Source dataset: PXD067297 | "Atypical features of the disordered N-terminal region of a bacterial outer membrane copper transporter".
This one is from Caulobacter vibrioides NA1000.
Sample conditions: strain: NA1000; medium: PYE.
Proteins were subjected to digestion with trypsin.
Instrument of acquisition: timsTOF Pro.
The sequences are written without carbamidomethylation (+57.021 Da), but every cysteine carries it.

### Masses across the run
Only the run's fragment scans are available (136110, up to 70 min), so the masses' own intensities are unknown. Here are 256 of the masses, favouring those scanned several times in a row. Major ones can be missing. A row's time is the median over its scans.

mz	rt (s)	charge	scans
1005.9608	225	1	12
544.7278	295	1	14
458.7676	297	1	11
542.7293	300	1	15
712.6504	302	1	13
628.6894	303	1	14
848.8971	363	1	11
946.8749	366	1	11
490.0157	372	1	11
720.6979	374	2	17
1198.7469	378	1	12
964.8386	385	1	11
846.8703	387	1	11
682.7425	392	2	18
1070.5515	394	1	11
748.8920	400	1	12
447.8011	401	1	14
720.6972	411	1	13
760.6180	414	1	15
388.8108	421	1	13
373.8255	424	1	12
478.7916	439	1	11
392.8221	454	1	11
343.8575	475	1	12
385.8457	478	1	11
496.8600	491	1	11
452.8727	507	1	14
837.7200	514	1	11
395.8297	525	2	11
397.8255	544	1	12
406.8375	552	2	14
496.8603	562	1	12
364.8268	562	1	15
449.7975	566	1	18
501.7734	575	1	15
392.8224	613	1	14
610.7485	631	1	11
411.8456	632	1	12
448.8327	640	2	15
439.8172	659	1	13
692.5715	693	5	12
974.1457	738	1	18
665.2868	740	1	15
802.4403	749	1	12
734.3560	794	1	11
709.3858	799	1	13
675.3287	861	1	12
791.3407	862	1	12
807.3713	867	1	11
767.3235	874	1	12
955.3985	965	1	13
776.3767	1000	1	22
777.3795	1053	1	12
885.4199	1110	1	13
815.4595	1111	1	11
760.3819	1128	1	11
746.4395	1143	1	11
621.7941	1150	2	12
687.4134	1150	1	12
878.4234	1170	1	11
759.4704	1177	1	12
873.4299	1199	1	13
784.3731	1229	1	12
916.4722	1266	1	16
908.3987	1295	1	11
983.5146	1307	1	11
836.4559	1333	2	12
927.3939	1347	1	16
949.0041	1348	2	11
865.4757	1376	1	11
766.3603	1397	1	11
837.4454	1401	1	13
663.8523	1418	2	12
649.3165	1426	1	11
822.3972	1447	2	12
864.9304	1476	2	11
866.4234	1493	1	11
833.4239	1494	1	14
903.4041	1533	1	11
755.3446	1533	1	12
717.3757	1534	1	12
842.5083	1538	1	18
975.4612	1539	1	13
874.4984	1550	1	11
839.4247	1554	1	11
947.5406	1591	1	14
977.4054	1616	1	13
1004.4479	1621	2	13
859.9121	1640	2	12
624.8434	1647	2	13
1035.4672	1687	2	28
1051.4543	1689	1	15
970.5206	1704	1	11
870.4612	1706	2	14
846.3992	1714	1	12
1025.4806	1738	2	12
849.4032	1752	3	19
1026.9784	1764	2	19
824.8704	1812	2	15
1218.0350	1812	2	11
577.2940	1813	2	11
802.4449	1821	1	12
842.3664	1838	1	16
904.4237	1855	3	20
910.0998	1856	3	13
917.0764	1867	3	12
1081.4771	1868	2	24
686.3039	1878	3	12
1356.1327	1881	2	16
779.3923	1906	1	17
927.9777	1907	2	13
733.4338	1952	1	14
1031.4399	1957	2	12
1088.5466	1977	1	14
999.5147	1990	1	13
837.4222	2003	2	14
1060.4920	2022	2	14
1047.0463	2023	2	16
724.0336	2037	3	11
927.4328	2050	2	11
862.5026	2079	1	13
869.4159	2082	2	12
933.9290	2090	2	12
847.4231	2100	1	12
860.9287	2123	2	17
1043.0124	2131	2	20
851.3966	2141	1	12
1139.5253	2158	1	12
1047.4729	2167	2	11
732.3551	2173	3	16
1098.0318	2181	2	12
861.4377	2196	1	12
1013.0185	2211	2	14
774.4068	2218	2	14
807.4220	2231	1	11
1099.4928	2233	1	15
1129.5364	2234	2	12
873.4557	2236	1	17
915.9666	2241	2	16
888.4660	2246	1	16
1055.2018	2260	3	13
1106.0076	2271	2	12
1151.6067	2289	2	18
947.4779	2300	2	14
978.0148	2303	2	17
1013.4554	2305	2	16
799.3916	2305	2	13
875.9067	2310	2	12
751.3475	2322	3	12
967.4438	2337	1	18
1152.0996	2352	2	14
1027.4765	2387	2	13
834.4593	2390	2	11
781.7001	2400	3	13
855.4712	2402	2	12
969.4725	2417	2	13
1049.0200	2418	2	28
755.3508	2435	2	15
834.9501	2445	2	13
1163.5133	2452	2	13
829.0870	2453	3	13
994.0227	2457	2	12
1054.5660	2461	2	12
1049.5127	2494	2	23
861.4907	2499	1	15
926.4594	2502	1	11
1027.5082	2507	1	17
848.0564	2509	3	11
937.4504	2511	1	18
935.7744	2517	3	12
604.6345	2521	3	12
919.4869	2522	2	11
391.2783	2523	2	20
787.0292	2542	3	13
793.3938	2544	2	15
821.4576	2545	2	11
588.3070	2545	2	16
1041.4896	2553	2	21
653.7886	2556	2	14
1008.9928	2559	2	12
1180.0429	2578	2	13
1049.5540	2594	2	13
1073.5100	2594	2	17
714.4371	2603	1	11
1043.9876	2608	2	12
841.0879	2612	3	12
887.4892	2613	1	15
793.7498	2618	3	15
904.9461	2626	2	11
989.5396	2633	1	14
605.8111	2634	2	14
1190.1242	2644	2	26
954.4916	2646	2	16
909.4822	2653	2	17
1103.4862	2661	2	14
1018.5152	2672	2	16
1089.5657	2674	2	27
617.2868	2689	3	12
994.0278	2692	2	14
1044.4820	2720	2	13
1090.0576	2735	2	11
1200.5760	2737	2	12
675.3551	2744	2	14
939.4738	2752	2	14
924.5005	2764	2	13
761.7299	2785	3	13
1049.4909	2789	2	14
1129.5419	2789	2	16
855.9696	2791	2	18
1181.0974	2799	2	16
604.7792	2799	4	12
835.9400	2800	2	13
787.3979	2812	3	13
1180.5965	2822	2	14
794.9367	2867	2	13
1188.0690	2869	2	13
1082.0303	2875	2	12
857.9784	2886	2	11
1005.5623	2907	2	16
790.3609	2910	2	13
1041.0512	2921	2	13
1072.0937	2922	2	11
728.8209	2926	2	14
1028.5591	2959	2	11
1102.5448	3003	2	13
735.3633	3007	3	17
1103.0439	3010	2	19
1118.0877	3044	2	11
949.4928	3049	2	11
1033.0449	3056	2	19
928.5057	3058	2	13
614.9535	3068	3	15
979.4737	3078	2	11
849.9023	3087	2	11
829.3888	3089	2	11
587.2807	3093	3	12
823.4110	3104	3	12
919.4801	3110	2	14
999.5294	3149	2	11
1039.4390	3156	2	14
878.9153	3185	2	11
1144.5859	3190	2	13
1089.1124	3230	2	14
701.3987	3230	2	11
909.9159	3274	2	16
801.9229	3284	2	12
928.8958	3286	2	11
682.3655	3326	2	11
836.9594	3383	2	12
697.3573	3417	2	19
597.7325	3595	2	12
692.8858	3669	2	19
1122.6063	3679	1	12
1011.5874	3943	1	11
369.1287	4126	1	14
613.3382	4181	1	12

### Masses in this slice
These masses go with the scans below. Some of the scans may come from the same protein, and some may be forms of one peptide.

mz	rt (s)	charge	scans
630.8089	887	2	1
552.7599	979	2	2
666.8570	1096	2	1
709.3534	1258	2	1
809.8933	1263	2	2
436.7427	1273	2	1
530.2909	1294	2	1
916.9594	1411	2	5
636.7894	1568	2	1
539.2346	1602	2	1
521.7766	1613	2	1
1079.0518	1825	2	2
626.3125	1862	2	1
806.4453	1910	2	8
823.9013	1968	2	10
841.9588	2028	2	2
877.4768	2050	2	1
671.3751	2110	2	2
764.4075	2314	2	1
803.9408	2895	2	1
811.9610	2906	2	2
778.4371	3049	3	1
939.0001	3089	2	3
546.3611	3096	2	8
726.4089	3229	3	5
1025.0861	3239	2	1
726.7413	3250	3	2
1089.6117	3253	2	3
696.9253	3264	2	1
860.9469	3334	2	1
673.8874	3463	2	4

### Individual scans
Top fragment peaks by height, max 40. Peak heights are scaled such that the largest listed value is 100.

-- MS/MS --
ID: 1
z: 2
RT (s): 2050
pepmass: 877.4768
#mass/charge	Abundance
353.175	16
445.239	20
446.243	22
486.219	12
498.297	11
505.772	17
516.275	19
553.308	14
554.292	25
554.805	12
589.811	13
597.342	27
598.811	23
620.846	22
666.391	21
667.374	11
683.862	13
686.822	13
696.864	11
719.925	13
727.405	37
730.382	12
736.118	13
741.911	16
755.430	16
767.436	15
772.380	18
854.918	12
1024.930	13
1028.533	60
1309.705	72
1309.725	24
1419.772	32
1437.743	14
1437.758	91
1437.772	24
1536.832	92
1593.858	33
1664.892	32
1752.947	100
Peak identities:
ion	m/z
y5+	445.24
y6+	516.28
b5+	553.31
b6+	666.39
b7+	767.44
b10+	1028.53
b13+	1309.71
b14+	1437.77
b15+	1536.83
b16+	1593.86
b17+	1664.89
b10-H2O++	505.77
b11-H2O++	554.29
Best match: IARPDLTSSSPIAQVGAA
Posterior probability: 0.99

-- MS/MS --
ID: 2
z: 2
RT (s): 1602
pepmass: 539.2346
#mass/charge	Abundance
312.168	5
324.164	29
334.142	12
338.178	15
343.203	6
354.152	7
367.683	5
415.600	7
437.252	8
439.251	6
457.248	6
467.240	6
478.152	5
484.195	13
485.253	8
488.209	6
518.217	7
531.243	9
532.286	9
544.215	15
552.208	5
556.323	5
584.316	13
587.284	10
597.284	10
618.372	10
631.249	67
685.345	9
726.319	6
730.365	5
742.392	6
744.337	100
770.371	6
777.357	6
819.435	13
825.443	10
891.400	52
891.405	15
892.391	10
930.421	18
Peak identities:
ion	m/z
y4+	544.22
y5+	631.25
y6+	744.34
y7+	891.41
b3+	334.14
b7+	770.37
b8+	930.42
y6-H2O+	726.32
a7+	742.39
internal-ISHV	437.25
internal-SHVC	484.20
internal-FISH	485.25
Best match: DAFISHVCE
Posterior probability: 0.99

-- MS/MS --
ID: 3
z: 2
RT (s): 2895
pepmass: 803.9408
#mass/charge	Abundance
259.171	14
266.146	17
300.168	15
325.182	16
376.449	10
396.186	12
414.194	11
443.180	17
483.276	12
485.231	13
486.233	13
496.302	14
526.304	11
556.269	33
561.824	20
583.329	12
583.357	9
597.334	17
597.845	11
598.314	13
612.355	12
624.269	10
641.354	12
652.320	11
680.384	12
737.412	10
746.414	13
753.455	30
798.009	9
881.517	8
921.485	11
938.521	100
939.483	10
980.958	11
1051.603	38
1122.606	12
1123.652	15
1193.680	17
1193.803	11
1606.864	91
Peak identities:
ion	m/z
y4+	496.30
y5+	583.33
y9+	938.52
y10+	1051.60
y10++	526.30
y11++	561.82
y12+	1193.68
y12++	597.33
y15++	746.41
b4+	414.19
b5+	485.23
b6+	556.27
y9-NH3+	921.49
y14-H2O++	680.38
y15-H2O++	737.41
b4-H2O+	396.19
b7-NH3+	652.32
precursor+	1606.86
Best match: DNAIAALGQGLSHLAR
Posterior probability: 0.90

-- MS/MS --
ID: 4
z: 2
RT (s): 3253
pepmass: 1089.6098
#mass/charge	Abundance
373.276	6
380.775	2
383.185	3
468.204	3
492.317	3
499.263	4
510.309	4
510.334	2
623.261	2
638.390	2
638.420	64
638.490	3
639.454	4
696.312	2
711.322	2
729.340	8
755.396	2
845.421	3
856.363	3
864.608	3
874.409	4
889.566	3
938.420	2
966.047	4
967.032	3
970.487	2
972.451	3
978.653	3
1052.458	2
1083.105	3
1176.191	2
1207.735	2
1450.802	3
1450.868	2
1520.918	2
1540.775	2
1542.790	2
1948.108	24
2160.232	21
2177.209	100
Peak identities:
ion	m/z
y3+	373.28
y6+	638.42
y8+	864.61
y9+	978.65
y15+	1520.92
y19+	1948.11
b7+	729.34
b10+	972.45
b15+	1540.78
y19-NH3++	966.05
b7-H2O+	711.32
b9-NH3+	856.36
internal-PPALI	492.32
Best match: Q[+0.9840]TPTTQAGSVDLNLIPPALIK
Posterior probability: 0.65
Alternative assignments: QTPTTQ[+0.9840]AGSVDLNLIPPALIK (confidence 0.05); other (confidence 0.30)
The fragments leave the site open.

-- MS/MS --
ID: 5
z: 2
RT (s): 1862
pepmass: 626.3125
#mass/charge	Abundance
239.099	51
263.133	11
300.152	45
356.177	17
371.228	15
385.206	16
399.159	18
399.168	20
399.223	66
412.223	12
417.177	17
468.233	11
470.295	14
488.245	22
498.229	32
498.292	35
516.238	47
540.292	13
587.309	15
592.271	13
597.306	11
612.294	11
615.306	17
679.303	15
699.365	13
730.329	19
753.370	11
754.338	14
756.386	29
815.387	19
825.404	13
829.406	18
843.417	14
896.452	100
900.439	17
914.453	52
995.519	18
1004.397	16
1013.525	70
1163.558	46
Peak identities:
ion	m/z
y2+	239.10
y9+	754.34
b3+	300.15
b4+	399.22
b5+	498.29
b8+	699.37
b9+	756.39
b10+	843.42
b11+	914.45
b12+	1013.53
y7-H2O+	592.27
b10-H2O+	825.40
b11-H2O+	896.45
b12-H2O+	995.52
a4+	371.23
a5+	470.30
Best match: AIDVVSGGGSAVYG
Posterior probability: 0.99

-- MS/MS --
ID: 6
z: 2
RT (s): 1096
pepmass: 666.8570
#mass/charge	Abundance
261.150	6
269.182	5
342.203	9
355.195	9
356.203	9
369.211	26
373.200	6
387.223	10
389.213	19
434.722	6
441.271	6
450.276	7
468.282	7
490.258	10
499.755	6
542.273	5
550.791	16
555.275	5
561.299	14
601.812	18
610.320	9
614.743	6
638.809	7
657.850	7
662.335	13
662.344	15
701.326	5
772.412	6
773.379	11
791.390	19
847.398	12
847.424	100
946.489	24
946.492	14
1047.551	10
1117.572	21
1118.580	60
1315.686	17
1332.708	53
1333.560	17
Peak identities:
ion	m/z
y4+	389.21
y5+	490.26
y6+	561.30
y7+	662.34
y9+	847.42
y10+	946.49
y11+	1047.55
y12+	1118.58
y13++	610.32
b4+	387.22
b8+	772.41
y8-NH3+	773.38
y12-H2O++	550.79
y13-NH3++	601.81
b4-H2O+	369.21
b5-H2O+	468.28
precursor-H2O++	657.85
precursor+	1332.71
Best match: ITATVGQTATGANK
Posterior probability: 0.99

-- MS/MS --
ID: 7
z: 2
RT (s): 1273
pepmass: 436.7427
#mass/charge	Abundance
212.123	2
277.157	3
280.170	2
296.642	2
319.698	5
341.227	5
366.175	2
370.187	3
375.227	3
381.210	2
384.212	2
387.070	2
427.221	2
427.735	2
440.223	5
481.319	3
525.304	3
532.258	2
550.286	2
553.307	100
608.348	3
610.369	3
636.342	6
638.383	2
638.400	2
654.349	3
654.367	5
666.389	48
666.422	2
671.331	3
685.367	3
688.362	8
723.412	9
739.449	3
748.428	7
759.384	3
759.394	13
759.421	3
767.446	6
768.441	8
Peak identities:
ion	m/z
y5+	532.26
y6+	688.36
y7+	759.39
b3+	341.23
b5+	553.31
b5++	277.16
b6+	666.39
y6-NH3+	671.33
precursor-H2O++	427.74
internal-ARPD	440.22
Best match: IARPDLTS
Posterior probability: 0.99

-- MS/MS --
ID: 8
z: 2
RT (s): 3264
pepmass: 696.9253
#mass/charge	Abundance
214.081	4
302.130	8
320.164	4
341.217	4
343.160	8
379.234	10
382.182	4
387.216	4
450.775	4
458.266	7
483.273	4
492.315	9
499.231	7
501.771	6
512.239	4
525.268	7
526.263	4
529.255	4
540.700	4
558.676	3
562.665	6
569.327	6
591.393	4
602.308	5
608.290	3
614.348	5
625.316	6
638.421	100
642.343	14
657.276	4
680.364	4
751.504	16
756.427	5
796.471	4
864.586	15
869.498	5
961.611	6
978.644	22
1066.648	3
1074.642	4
Peak identities:
ion	m/z
y6+	638.42
y7+	751.50
y8+	864.59
y9+	978.64
b3+	302.13
b5+	529.26
b6+	642.34
y9-NH3+	961.61
b5-NH3+	512.24
b6-NH3+	625.32
a6+	614.35
internal-LNL	341.22
internal-DLN	343.16
internal-IPPA	379.23
internal-PPALI	492.32
Best match: SVDLNLIPPALIK
Posterior probability: 0.90

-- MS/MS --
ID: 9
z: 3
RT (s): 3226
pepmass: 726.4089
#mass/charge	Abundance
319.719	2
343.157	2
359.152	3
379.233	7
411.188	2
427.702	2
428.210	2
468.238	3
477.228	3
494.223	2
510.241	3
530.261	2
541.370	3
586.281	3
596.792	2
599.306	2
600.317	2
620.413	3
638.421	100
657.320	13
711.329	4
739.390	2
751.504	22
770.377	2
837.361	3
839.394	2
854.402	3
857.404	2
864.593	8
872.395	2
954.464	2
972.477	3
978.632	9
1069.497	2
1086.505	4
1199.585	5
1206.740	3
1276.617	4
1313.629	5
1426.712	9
Relative to scan 8, the neutral mass is about 784.37 Da heavier. The peaks in common include that scan's y6+, y7+, y8+ and y9+. Moved by the same mass: scan 8's b3+ to 1086.51 (b11+ here), b5+ to 1313.63 (b13+ here), b6+ to 1426.71 (b14+ here).
Peak identities:
ion	m/z
y5+	541.37
y6+	638.42
y7+	751.50
y8+	864.59
y9+	978.63
y11+	1206.74
b4+	428.21
b6+	657.32
b11+	1086.51
b12+	1199.59
b13+	1313.63
b14+	1426.71
b4-NH3+	411.19
b7-NH3+	711.33
b9-H2O+	854.40
internal-GSVD	359.15
internal-IPPA	379.23
Best match: QTPTTQAGSVDLNLIPPALIK
Posterior probability: 0.99

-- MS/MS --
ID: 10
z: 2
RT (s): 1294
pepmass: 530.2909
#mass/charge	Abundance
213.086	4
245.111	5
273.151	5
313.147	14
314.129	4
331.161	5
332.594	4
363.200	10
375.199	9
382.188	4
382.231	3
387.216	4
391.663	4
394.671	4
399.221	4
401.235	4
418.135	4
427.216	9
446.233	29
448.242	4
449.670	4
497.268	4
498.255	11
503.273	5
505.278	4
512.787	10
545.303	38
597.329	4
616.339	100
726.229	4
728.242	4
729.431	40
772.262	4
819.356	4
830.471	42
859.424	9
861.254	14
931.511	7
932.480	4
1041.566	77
Peak identities:
ion	m/z
y3+	375.20
y4+	446.23
y5+	545.30
y5++	273.15
y6+	616.34
y7+	729.43
y8+	830.47
y9+	931.51
b3+	331.16
b2-NH3+	213.09
b3-H2O+	313.15
b3-NH3+	314.13
b4-NH3+	427.22
b5-H2O+	497.27
b5-NH3+	498.26
b6-NH3+	597.33
Best match: QTTIAVAAER
Posterior probability: 0.99

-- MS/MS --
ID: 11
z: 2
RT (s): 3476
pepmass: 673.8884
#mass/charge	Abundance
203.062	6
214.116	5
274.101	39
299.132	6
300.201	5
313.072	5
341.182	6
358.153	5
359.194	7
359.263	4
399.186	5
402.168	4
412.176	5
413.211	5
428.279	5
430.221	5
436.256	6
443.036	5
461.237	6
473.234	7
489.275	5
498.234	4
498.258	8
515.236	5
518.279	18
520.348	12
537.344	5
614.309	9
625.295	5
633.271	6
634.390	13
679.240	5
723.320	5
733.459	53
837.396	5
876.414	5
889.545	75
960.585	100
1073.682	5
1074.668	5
Peak identities:
ion	m/z
y4+	520.35
y5+	634.39
y6+	733.46
y8+	889.55
y9+	960.59
y10+	1073.68
y10++	537.34
b3+	274.10
b6+	515.24
b7+	614.31
internal-VN	214.12
Best match: SDAIAGVVNFILK
Posterior probability: 0.99

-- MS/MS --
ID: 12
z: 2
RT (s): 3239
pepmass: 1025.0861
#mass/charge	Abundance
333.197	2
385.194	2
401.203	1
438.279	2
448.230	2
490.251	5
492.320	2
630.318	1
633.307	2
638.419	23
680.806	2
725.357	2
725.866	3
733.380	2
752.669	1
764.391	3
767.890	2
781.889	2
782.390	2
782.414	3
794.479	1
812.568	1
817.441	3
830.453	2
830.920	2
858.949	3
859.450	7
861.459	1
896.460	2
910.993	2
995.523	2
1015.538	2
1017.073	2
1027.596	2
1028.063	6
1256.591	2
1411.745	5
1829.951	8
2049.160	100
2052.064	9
Peak identities:
ion	m/z
y6+	638.42
b4+	401.20
b14+	1411.75
precursor+	2049.16
Best match: TPTTQAGSVDLNLIPPALIK
Posterior probability: 0.50
Alternative assignments: other (confidence 0.50)

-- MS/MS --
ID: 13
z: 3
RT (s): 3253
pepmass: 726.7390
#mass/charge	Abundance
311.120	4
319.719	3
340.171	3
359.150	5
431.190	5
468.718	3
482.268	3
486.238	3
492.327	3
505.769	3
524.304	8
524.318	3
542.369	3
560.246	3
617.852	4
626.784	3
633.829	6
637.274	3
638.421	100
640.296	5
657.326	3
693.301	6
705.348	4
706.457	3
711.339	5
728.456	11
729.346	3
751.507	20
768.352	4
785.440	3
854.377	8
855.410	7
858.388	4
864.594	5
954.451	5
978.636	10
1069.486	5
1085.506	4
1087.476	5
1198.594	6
Peak identities:
ion	m/z
y6+	638.42
y6++	319.72
y7+	751.51
y8+	864.59
y9+	978.64
b7+	729.35
b11+	1087.48
b3-NH3+	311.12
b6-H2O+	640.30
b7-H2O+	711.34
b8-H2O+	768.35
b10-H2O+	954.45
b11-H2O+	1069.49
Best match: Q[+0.9840]TPTTQAGSVDLNLIPPALIK
Posterior probability: 0.40
Alternative assignments: QTPTTQAGSVDLNLIPPALIK at M+1 (confidence 0.35); QTPTTQ[+0.9840]AGSVDLNLIPPALIK (confidence 0.10); other (confidence 0.15)

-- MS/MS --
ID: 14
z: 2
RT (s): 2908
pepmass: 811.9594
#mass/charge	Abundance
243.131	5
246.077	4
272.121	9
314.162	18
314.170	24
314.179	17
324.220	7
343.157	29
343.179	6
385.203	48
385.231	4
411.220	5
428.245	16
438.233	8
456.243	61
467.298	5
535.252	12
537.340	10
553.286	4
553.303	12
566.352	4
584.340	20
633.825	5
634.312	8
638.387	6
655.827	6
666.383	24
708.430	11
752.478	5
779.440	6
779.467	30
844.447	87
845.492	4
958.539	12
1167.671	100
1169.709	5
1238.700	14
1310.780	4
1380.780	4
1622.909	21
Peak identities:
ion	m/z
y5+	535.25
y6+	634.31
y8+	844.45
y11+	1167.67
y11++	584.34
y12+	1238.70
y14+	1380.78
b2+	243.13
b3+	314.17
b4+	385.20
b5+	456.24
b6+	553.30
b7+	666.38
b8+	779.47
b5-H2O+	438.23
a7+	638.39
precursor+	1622.91
internal-EAA	272.12
Best match: IEAAAPLIPIVTSGDR
Posterior probability: 0.99

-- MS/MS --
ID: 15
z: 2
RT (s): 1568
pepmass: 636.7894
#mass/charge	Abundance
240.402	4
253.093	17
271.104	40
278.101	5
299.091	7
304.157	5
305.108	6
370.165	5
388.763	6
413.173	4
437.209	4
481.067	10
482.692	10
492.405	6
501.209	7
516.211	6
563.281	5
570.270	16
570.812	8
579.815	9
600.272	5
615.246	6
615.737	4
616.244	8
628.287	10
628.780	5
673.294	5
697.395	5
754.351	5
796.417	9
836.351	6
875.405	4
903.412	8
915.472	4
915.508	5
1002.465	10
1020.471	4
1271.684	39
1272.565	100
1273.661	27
Peak identities:
ion	m/z
y2+	271.10
y3+	370.17
y4+	501.21
y6+	673.29
y7+	836.35
y9+	1020.47
b2+	253.09
b4+	437.21
b5+	600.27
b8+	903.41
b9+	1002.47
b10++	570.27
b7-H2O+	754.35
a8+	875.41
precursor-NH3++	628.29
precursor+	1272.57
Best match: HDALYATMVHD
Posterior probability: 0.99

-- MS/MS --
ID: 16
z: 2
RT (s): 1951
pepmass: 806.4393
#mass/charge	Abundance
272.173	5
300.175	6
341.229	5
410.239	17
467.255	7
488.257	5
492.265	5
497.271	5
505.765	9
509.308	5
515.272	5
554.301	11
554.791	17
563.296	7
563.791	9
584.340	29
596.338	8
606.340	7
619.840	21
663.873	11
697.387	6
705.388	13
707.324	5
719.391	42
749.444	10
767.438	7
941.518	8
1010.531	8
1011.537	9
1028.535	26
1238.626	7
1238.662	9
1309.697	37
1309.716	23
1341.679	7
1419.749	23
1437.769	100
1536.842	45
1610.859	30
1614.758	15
Against scan 1, the neutral mass is about 142.08 Da lighter. Recurring here: that scan's b7+, b10+, b13+, b14+ and b15+.
Peak identities:
ion	m/z
y6+	584.34
b3+	341.23
b7+	767.44
b9+	941.52
b10+	1028.54
b11++	563.30
b12+	1238.66
b12++	619.84
b13+	1309.72
b14+	1437.77
b14++	719.39
b15+	1536.84
b7-H2O+	749.44
b10-H2O+	1010.53
b10-H2O++	505.77
b11-H2O++	554.30
b11-NH3++	554.79
b14-H2O+	1419.75
internal-PIAQ	410.24
internal-PIAQV	509.31
b10-H2O+ iso1	1011.54
Best match: IARPDLTSSSPIAQVG
Posterior probability: 0.99

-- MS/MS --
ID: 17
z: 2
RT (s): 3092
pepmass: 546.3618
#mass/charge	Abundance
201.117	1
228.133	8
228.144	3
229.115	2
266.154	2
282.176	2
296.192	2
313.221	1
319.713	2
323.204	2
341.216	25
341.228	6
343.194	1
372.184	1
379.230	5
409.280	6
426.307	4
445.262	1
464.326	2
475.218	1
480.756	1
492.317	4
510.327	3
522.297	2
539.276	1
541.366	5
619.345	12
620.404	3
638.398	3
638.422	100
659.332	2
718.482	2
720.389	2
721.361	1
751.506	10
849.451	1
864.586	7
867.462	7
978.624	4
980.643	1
Relative to scan 8, this peptide measures about 301.13 Da lighter. Shared peaks include that scan's y6+, y7+, y8+ and y9+. Moved by the same mass: scan 8's b5+ to 228.13 (b2+ here), b6+ to 341.22 (b3+ here).
Peak identities:
ion	m/z
y5+	541.37
y6+	638.42
y6++	319.71
y7+	751.51
y8+	864.59
y9+	978.62
b2+	228.13
b3+	341.22
y4-H2O+	426.31
b3-H2O+	323.20
a3+	313.22
internal-IPPA	379.23
internal-PPALI	492.32
Best match: LNLIPPALIK
Posterior probability: 0.99

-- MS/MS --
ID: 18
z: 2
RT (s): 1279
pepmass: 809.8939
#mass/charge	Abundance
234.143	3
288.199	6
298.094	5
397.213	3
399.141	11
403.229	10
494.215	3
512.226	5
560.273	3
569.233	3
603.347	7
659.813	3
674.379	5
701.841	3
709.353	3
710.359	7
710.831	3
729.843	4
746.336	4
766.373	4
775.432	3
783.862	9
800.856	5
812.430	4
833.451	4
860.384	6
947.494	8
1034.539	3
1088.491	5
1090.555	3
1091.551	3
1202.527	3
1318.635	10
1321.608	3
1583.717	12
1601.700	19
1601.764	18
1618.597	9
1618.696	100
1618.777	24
Peak identities:
ion	m/z
y2+	288.20
y3+	403.23
y5+	603.35
y6+	674.38
y7+	775.43
y11+	1090.56
y13+	1318.64
y13++	659.81
y14++	709.35
y15++	766.37
b6-NH3+	569.23
precursor+	1618.78
y11+ iso1	1091.55
Best match: SNVNNGSNGTATVDLR
Posterior probability: 0.99

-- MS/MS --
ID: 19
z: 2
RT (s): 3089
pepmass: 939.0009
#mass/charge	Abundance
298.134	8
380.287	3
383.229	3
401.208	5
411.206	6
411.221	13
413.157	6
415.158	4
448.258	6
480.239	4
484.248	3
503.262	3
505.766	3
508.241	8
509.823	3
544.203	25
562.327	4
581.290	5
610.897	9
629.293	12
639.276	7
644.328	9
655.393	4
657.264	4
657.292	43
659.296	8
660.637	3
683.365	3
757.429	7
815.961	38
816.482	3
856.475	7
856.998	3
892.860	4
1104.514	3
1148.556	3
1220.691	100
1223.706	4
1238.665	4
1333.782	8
Peak identities:
ion	m/z
y3+	401.21
y6+	644.33
y7+	757.43
y8+	856.48
y11++	562.33
y12+	1220.69
y13+	1333.78
y16++	815.96
b4+	415.16
b5+	544.20
b6+	657.29
y4-H2O+	484.25
b6-H2O+	639.28
a6+	629.29
internal-PAEL	411.22
Best match: DMPAELPPGLVLAATPER
Posterior probability: 0.90

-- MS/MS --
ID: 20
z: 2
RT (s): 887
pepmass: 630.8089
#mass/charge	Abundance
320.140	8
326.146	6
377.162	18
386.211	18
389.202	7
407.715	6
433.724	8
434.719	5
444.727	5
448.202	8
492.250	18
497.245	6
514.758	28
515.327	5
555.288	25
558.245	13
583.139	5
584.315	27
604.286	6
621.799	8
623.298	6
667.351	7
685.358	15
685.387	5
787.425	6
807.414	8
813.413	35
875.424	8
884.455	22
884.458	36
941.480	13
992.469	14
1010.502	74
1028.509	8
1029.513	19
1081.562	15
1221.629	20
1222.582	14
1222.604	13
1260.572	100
Peak identities:
ion	m/z
y3+	320.14
y4+	377.16
y5+	448.20
y9+	875.42
b3+	386.21
b5+	584.32
b6+	685.36
b7+	813.41
b8+	884.46
b9+	941.48
b10+	1028.51
b10++	514.76
y6-H2O+	558.25
b6-H2O+	667.35
b8-H2O++	433.72
b10-H2O+	1010.50
b11-H2O++	555.29
precursor-H2O++	621.80
Best match: RQTPTTQAGSVD
Posterior probability: 0.99

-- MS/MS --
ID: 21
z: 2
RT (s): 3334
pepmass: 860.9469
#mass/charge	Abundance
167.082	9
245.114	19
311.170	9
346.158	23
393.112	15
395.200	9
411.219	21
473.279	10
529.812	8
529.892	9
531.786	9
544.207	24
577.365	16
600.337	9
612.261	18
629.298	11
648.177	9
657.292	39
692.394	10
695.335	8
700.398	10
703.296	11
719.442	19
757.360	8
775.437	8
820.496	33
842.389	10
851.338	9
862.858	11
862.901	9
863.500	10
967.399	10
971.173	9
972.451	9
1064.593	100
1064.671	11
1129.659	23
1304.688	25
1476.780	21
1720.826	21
Compared with scan 19, the neutral mass is about 156.11 Da lighter. Shared peaks include that scan's b5+ and b6+. Shifted by that mass: that scan's y12+ to 1064.59 (y11+ here).
Peak identities:
ion	m/z
y2+	245.11
y3+	346.16
y7+	700.40
y11+	1064.59
b5+	544.21
b6+	657.29
b13+	1304.69
b15+	1476.78
a6+	629.30
Best match: DMPAELPPGLVLAATPE
Posterior probability: 0.90

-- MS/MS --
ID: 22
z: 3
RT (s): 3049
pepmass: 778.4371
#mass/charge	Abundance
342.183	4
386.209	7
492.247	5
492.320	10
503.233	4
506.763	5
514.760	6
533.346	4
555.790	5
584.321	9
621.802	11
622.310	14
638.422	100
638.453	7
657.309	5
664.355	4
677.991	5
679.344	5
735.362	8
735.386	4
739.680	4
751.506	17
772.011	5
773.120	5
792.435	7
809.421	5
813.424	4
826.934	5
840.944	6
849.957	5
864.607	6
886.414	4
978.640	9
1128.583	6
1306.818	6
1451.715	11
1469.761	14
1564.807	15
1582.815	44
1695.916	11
Against scan 9, this peptide measures about 156.08 Da heavier. Shared peaks include that scan's y6+, y7+, y8+ and y9+. Shifted by that mass: that scan's b6+ to 813.42 (b7+ here), b14+ to 1582.82 (b15+ here).
Peak identities:
ion	m/z
y6+	638.42
y7+	751.51
y8+	864.61
y9+	978.64
b3+	386.21
b5+	584.32
b7+	813.42
b10++	514.76
b12++	621.80
b14+	1469.76
b14++	735.36
b15+	1582.82
b16+	1695.92
b11-NH3++	555.79
b14-H2O+	1451.72
b15-H2O+	1564.81
internal-PPALI	492.32
Best match: RQTPTTQAGSVDLNLIPPALIK
Posterior probability: 0.90

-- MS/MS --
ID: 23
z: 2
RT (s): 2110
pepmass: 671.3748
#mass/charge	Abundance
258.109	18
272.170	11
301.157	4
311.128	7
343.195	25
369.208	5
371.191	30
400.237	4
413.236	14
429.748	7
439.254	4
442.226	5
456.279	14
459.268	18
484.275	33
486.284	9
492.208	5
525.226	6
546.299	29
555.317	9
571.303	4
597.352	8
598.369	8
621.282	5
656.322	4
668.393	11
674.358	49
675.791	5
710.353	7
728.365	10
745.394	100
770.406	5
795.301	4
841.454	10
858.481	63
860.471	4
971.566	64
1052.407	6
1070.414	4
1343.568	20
Peak identities:
ion	m/z
y4+	459.27
y5+	546.30
y6+	674.36
y7+	745.39
y8+	858.48
y8++	429.75
y9+	971.57
y9++	486.28
b3+	258.11
b4+	371.19
b5+	484.28
b6+	597.35
b7+	668.39
y7-NH3+	728.37
y8-NH3+	841.45
a4+	343.20
a5+	456.28
internal-DAIL	413.24
Best match: ADAILLAQSGLNR
Posterior probability: 0.99

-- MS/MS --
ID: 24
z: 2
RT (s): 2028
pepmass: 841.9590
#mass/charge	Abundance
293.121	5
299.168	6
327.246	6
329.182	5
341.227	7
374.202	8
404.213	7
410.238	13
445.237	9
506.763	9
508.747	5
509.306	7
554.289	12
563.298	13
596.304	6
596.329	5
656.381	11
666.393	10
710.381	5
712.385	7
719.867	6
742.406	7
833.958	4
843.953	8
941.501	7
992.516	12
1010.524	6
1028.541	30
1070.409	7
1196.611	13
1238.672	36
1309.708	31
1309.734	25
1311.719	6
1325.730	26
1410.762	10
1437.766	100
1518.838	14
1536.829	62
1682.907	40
Relative to scan 1, the neutral mass is about 71.04 Da lighter. Shared peaks include that scan's b6+, b10+, b13+, b14+ and b15+. Shifted by that mass: that scan's y5+ to 374.20 (y4+ here), y6+ to 445.24 (y5+ here).
Peak identities:
ion	m/z
y4+	374.20
y5+	445.24
y8+	742.41
b3+	341.23
b6+	666.39
b9+	941.50
b10+	1028.54
b11++	563.30
b12+	1238.67
b13+	1309.71
b14+	1437.77
b15+	1536.83
b10-H2O+	1010.52
b11-H2O++	554.29
b14-H2O++	710.38
b15-H2O+	1518.84
precursor+	1682.91
internal-AQV	299.17
internal-PIAQ	410.24
internal-PIAQV	509.31
Best match: IARPDLTSSSPIAQVGA
Posterior probability: 0.99

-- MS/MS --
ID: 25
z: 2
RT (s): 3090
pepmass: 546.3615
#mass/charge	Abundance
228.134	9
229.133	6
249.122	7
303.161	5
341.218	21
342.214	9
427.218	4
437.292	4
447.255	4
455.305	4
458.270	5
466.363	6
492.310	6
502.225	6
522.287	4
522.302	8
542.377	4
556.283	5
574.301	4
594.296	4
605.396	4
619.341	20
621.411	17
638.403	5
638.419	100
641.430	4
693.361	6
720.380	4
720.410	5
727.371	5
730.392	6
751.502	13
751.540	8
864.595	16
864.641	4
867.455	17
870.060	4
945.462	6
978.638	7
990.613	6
The same precursor as scan 17 and at about the same time. The peaks in common include that scan's b2+, b3+, y6+, y7+, y8+ and y9+.
Peak identities:
ion	m/z
y6+	638.42
y7+	751.50
y8+	864.60
y9+	978.64
b2+	228.13
b3+	341.22
Best match: LNLIPPALIK
Posterior probability: 0.80
Alternative assignments: other (confidence 0.20)

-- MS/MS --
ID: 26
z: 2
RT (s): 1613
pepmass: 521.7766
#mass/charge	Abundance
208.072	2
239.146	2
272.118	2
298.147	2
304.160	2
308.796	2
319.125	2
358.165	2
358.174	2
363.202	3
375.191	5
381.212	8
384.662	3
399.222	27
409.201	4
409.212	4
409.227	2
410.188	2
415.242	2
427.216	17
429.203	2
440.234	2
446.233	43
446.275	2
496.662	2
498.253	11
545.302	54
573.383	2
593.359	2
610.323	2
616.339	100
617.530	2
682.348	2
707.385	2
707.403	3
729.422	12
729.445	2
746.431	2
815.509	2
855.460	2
Compared with scan 10, the neutral mass is about 17.03 Da lighter. Recurring here: scan 10's y4+, y5+, y6+ and y7+.
Peak identities:
ion	m/z
y2+	304.16
y4+	446.23
y5+	545.30
y6+	616.34
y7+	729.42
b4+	427.22
b5+	498.25
y3-NH3+	358.17
y4-NH3+	429.20
b4-NH3+	410.19
a4+	399.22
Best match: [-17.0265]-QTTIAVAAER
Posterior probability: 0.99

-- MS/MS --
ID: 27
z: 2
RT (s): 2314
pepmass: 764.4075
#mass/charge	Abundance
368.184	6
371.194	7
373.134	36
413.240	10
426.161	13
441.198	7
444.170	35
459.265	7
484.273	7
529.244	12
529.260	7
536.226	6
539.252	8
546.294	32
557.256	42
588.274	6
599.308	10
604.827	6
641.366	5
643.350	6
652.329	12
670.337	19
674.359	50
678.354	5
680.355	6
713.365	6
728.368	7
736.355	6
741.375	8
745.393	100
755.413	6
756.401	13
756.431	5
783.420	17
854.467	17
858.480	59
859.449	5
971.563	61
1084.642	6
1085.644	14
Against scan 23, this peptide measures about 186.07 Da heavier. The peaks in common include that scan's y4+, y5+, y6+, y7+, y8+ and y9+. Shifted by that mass: that scan's b3+ to 444.17 (b5+ here), b4+ to 557.26 (b6+ here), b5+ to 670.34 (b7+ here), b6+ to 783.42 (b8+ here), b7+ to 854.47 (b9+ here).
Peak identities:
ion	m/z
y4+	459.27
y5+	546.29
y6+	674.36
y7+	745.39
y8+	858.48
y9+	971.56
y10+	1084.64
b4+	373.13
b5+	444.17
b6+	557.26
b7+	670.34
b8+	783.42
b9+	854.47
y7-NH3+	728.37
b5-H2O+	426.16
b6-H2O+	539.25
b7-H2O+	652.33
a6+	529.26
precursor-H2O++	755.41
internal-ADAI	371.19
internal-DAIL	413.24
Best match: GEADAILLAQSGLNR
Posterior probability: 0.99

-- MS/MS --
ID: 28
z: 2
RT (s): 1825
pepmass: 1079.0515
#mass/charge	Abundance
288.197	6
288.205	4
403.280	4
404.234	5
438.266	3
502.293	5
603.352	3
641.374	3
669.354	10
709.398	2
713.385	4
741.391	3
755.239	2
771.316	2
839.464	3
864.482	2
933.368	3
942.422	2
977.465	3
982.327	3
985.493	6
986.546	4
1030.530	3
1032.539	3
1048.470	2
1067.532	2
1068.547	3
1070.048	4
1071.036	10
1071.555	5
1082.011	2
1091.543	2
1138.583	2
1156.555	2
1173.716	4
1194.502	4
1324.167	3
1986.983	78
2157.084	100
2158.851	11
Peak identities:
ion	m/z
y2+	288.21
y4+	502.29
y5+	603.35
y20+	1986.98
b5+	438.27
b9+	839.46
b11+	1067.53
y20-NH3++	985.49
precursor-H2O++	1070.05
precursor+	2157.08
Best match: AVPGITSNVNNGSNGTATVDLR
Posterior probability: 0.60
Alternative assignments: other (confidence 0.40)

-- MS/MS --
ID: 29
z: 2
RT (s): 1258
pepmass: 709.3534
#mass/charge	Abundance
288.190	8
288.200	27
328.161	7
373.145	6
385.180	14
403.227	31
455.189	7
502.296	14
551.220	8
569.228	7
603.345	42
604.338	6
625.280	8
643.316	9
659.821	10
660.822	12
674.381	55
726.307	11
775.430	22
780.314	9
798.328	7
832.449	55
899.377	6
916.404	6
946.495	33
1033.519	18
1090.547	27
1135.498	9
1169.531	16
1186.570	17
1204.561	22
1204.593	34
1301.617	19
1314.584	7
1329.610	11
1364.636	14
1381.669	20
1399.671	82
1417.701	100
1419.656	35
Against scan 18, this peptide measures about 201.08 Da lighter. Shared peaks include that scan's y2+, y3+, y5+, y6+, y7+, y11+ and y13++.
Peak identities:
ion	m/z
y2+	288.20
y3+	403.23
y4+	502.30
y5+	603.35
y6+	674.38
y7+	775.43
y8+	832.45
y9+	946.50
y10+	1033.52
y11+	1090.55
y12+	1204.59
y13++	659.82
b3+	328.16
b4+	385.18
b10+	916.40
y12-H2O+	1186.57
y13-NH3+	1301.62
b5-NH3+	455.19
b6-NH3+	569.23
b8-H2O+	726.31
b9-NH3+	798.33
b10-NH3+	899.38
precursor+	1417.70
internal-NNGS	373.15
Best match: VNNGSNGTATVDLR
Posterior probability: 0.99

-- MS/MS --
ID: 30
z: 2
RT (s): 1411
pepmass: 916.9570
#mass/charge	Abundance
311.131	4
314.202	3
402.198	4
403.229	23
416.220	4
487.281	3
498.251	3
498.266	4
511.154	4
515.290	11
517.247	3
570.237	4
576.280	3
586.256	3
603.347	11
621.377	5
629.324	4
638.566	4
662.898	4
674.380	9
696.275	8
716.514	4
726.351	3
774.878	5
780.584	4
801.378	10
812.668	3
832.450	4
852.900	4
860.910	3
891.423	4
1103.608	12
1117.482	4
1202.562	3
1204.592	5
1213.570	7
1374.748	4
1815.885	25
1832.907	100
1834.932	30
Relative to scan 18, the neutral mass is about 214.13 Da heavier. The peaks in common include that scan's y3+, y5+ and y6+.
Peak identities:
ion	m/z
y3+	403.23
y5+	603.35
y6+	674.38
y8+	832.45
y12+	1204.59
b6+	629.32
y16-NH3++	801.38
b5-NH3+	498.25
precursor+	1832.91
internal-TSNV	402.20
Best match: ITSNVNNGSNGTATVDLR
Posterior probability: 0.90

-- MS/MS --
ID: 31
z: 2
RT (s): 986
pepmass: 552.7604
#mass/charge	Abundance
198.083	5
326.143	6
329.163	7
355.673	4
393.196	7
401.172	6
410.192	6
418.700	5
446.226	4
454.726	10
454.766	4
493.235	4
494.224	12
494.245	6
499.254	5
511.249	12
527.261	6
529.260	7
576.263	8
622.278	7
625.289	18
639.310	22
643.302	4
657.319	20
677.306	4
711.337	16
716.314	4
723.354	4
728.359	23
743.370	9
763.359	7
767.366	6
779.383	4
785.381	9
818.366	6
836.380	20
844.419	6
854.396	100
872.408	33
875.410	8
Relative to scan 20, the neutral mass is about 156.10 Da lighter. Recurring here: scan 20's y9+. Moved by the same mass: scan 20's b6+ to 529.26 (b5+ here), b7+ to 657.32 (b6+ here), b8+ to 728.36 (b7+ here), b9+ to 785.38 (b8+ here), b10+ to 872.41 (b9+ here).
Peak identities:
ion	m/z
y6+	576.26
y7+	677.31
y9+	875.41
b5+	529.26
b6+	657.32
b7+	728.36
b8+	785.38
b9+	872.41
b5-H2O+	511.25
b6-H2O+	639.31
b7-NH3+	711.34
b8-H2O+	767.37
b9-H2O+	854.40
a9+	844.42
Best match: QTPTTQAGSVD
Posterior probability: 0.99

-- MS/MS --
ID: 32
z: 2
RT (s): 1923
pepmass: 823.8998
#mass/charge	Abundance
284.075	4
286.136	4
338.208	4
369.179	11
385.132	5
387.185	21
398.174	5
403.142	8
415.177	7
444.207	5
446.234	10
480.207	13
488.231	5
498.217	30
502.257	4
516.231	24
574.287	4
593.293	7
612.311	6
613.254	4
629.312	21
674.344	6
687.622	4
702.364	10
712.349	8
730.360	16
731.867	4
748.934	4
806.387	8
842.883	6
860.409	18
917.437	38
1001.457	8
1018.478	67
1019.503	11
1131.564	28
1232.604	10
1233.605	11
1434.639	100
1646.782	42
Peak identities:
ion	m/z
y4+	446.23
y6+	674.34
y8+	860.41
y9+	917.44
y10+	1018.48
y11+	1131.56
y12+	1232.60
b4+	415.18
b5+	516.23
b6+	629.31
b7+	730.36
y10-NH3+	1001.46
b5-H2O+	498.22
b7-H2O+	712.35
a4+	387.19
a5+	488.23
a7+	702.36
precursor+	1646.78
y12+ iso1	1233.61
Best match: EGDITLTGADDIAEAR
Posterior probability: 0.90

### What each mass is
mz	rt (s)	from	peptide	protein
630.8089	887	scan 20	RQTPTTQAGSVD	TonB-dependent receptor (A0A0H3CBS1)
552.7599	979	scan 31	QTPTTQAGSVD	TonB-dependent receptor (A0A0H3CBS1)
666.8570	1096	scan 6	ITATVGQTATGANK	Methyl-accepting chemotaxis protein (A0A0H3CDH7)
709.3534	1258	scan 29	VNNGSNGTATVDLR	TonB-dependent receptor (A0A0H3CBS1)
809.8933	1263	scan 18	SNVNNGSNGTATVDLR	TonB-dependent receptor (A0A0H3CBS1)
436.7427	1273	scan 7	IARPDLTS	TonB-dependent receptor (A0A0H3CBS1)
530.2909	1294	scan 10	QTTIAVAAER	hemC
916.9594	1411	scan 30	ITSNVNNGSNGTATVDLR	TonB-dependent receptor (A0A0H3CBS1)
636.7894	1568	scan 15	HDALYATMVHD	fzeB
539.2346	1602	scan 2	DAFISHVCE	hemC
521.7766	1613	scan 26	[-17.0265]-QTTIAVAAER	hemC
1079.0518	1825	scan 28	AVPGITSNVNNGSNGTATVDLR (uncertain)	TonB-dependent receptor (A0A0H3CBS1), if the peptide is right
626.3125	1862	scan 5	AIDVVSGGGSAVYG	TonB-dependent receptor (A0A0H3CBS1)
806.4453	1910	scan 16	IARPDLTSSSPIAQVG	TonB-dependent receptor (A0A0H3CBS1)
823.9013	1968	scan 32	EGDITLTGADDIAEAR	hemC
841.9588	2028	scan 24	IARPDLTSSSPIAQVGA	TonB-dependent receptor (A0A0H3CBS1)
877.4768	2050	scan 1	IARPDLTSSSPIAQVGAA	TonB-dependent receptor (A0A0H3CBS1)
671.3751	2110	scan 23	ADAILLAQSGLNR	hemC
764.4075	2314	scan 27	GEADAILLAQSGLNR	hemC
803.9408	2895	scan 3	DNAIAALGQGLSHLAR	Methyl-accepting chemotaxis protein (A0A0H3CDH7)
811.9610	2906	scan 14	IEAAAPLIPIVTSGDR	hemC
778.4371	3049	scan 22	RQTPTTQAGSVDLNLIPPALIK	TonB-dependent receptor (A0A0H3CBS1)
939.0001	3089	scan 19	DMPAELPPGLVLAATPER	hemC
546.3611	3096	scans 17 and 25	LNLIPPALIK	TonB-dependent receptor (A0A0H3CBS1)
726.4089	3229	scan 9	QTPTTQAGSVDLNLIPPALIK	TonB-dependent receptor (A0A0H3CBS1)
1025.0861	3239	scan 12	TPTTQAGSVDLNLIPPALIK (uncertain)	TonB-dependent receptor (A0A0H3CBS1), if the peptide is right
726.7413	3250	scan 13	Q[+0.9840]TPTTQAGSVDLNLIPPALIK (modification uncertain)	TonB-dependent receptor (A0A0H3CBS1)
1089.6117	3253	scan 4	Q[+0.9840]TPTTQAGSVDLNLIPPALIK (uncertain)	TonB-dependent receptor (A0A0H3CBS1), if the peptide is right
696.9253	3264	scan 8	SVDLNLIPPALIK	TonB-dependent receptor (A0A0H3CBS1)
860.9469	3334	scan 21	DMPAELPPGLVLAATPE	hemC
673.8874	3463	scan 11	SDAIAGVVNFILK	TonB-dependent receptor (A0A0H3CBS1)

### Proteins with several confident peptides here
- Scans 1, 5, 7, 8, 9, 11, 13, 16, 17, 18, 20, 22, 24, 29, 30 and 31: 15 peptides of TonB-dependent receptor (CCNA_02910, A0A0H3CBS1). These scans cover residues 48-65, 89-106 and 121-169 of its 979 residues. Scans 4, 12, 25 and 28 may belong here too.
- Scans 2, 10, 14, 19, 21, 23, 26, 27 and 32: 8 peptides of Porphobilinogen deaminase (hemC, B8GXG1). These scans cover residues 43-58, 95-112, 117-125, 173-187, 233-242 and 285-300 of its 322 residues.
- Scans 3 and 6: 2 peptides of Methyl-accepting chemotaxis protein (CCNA_02940, A0A0H3CDH7). These scans cover residues 223-238 and 316-329 of its 534 residues.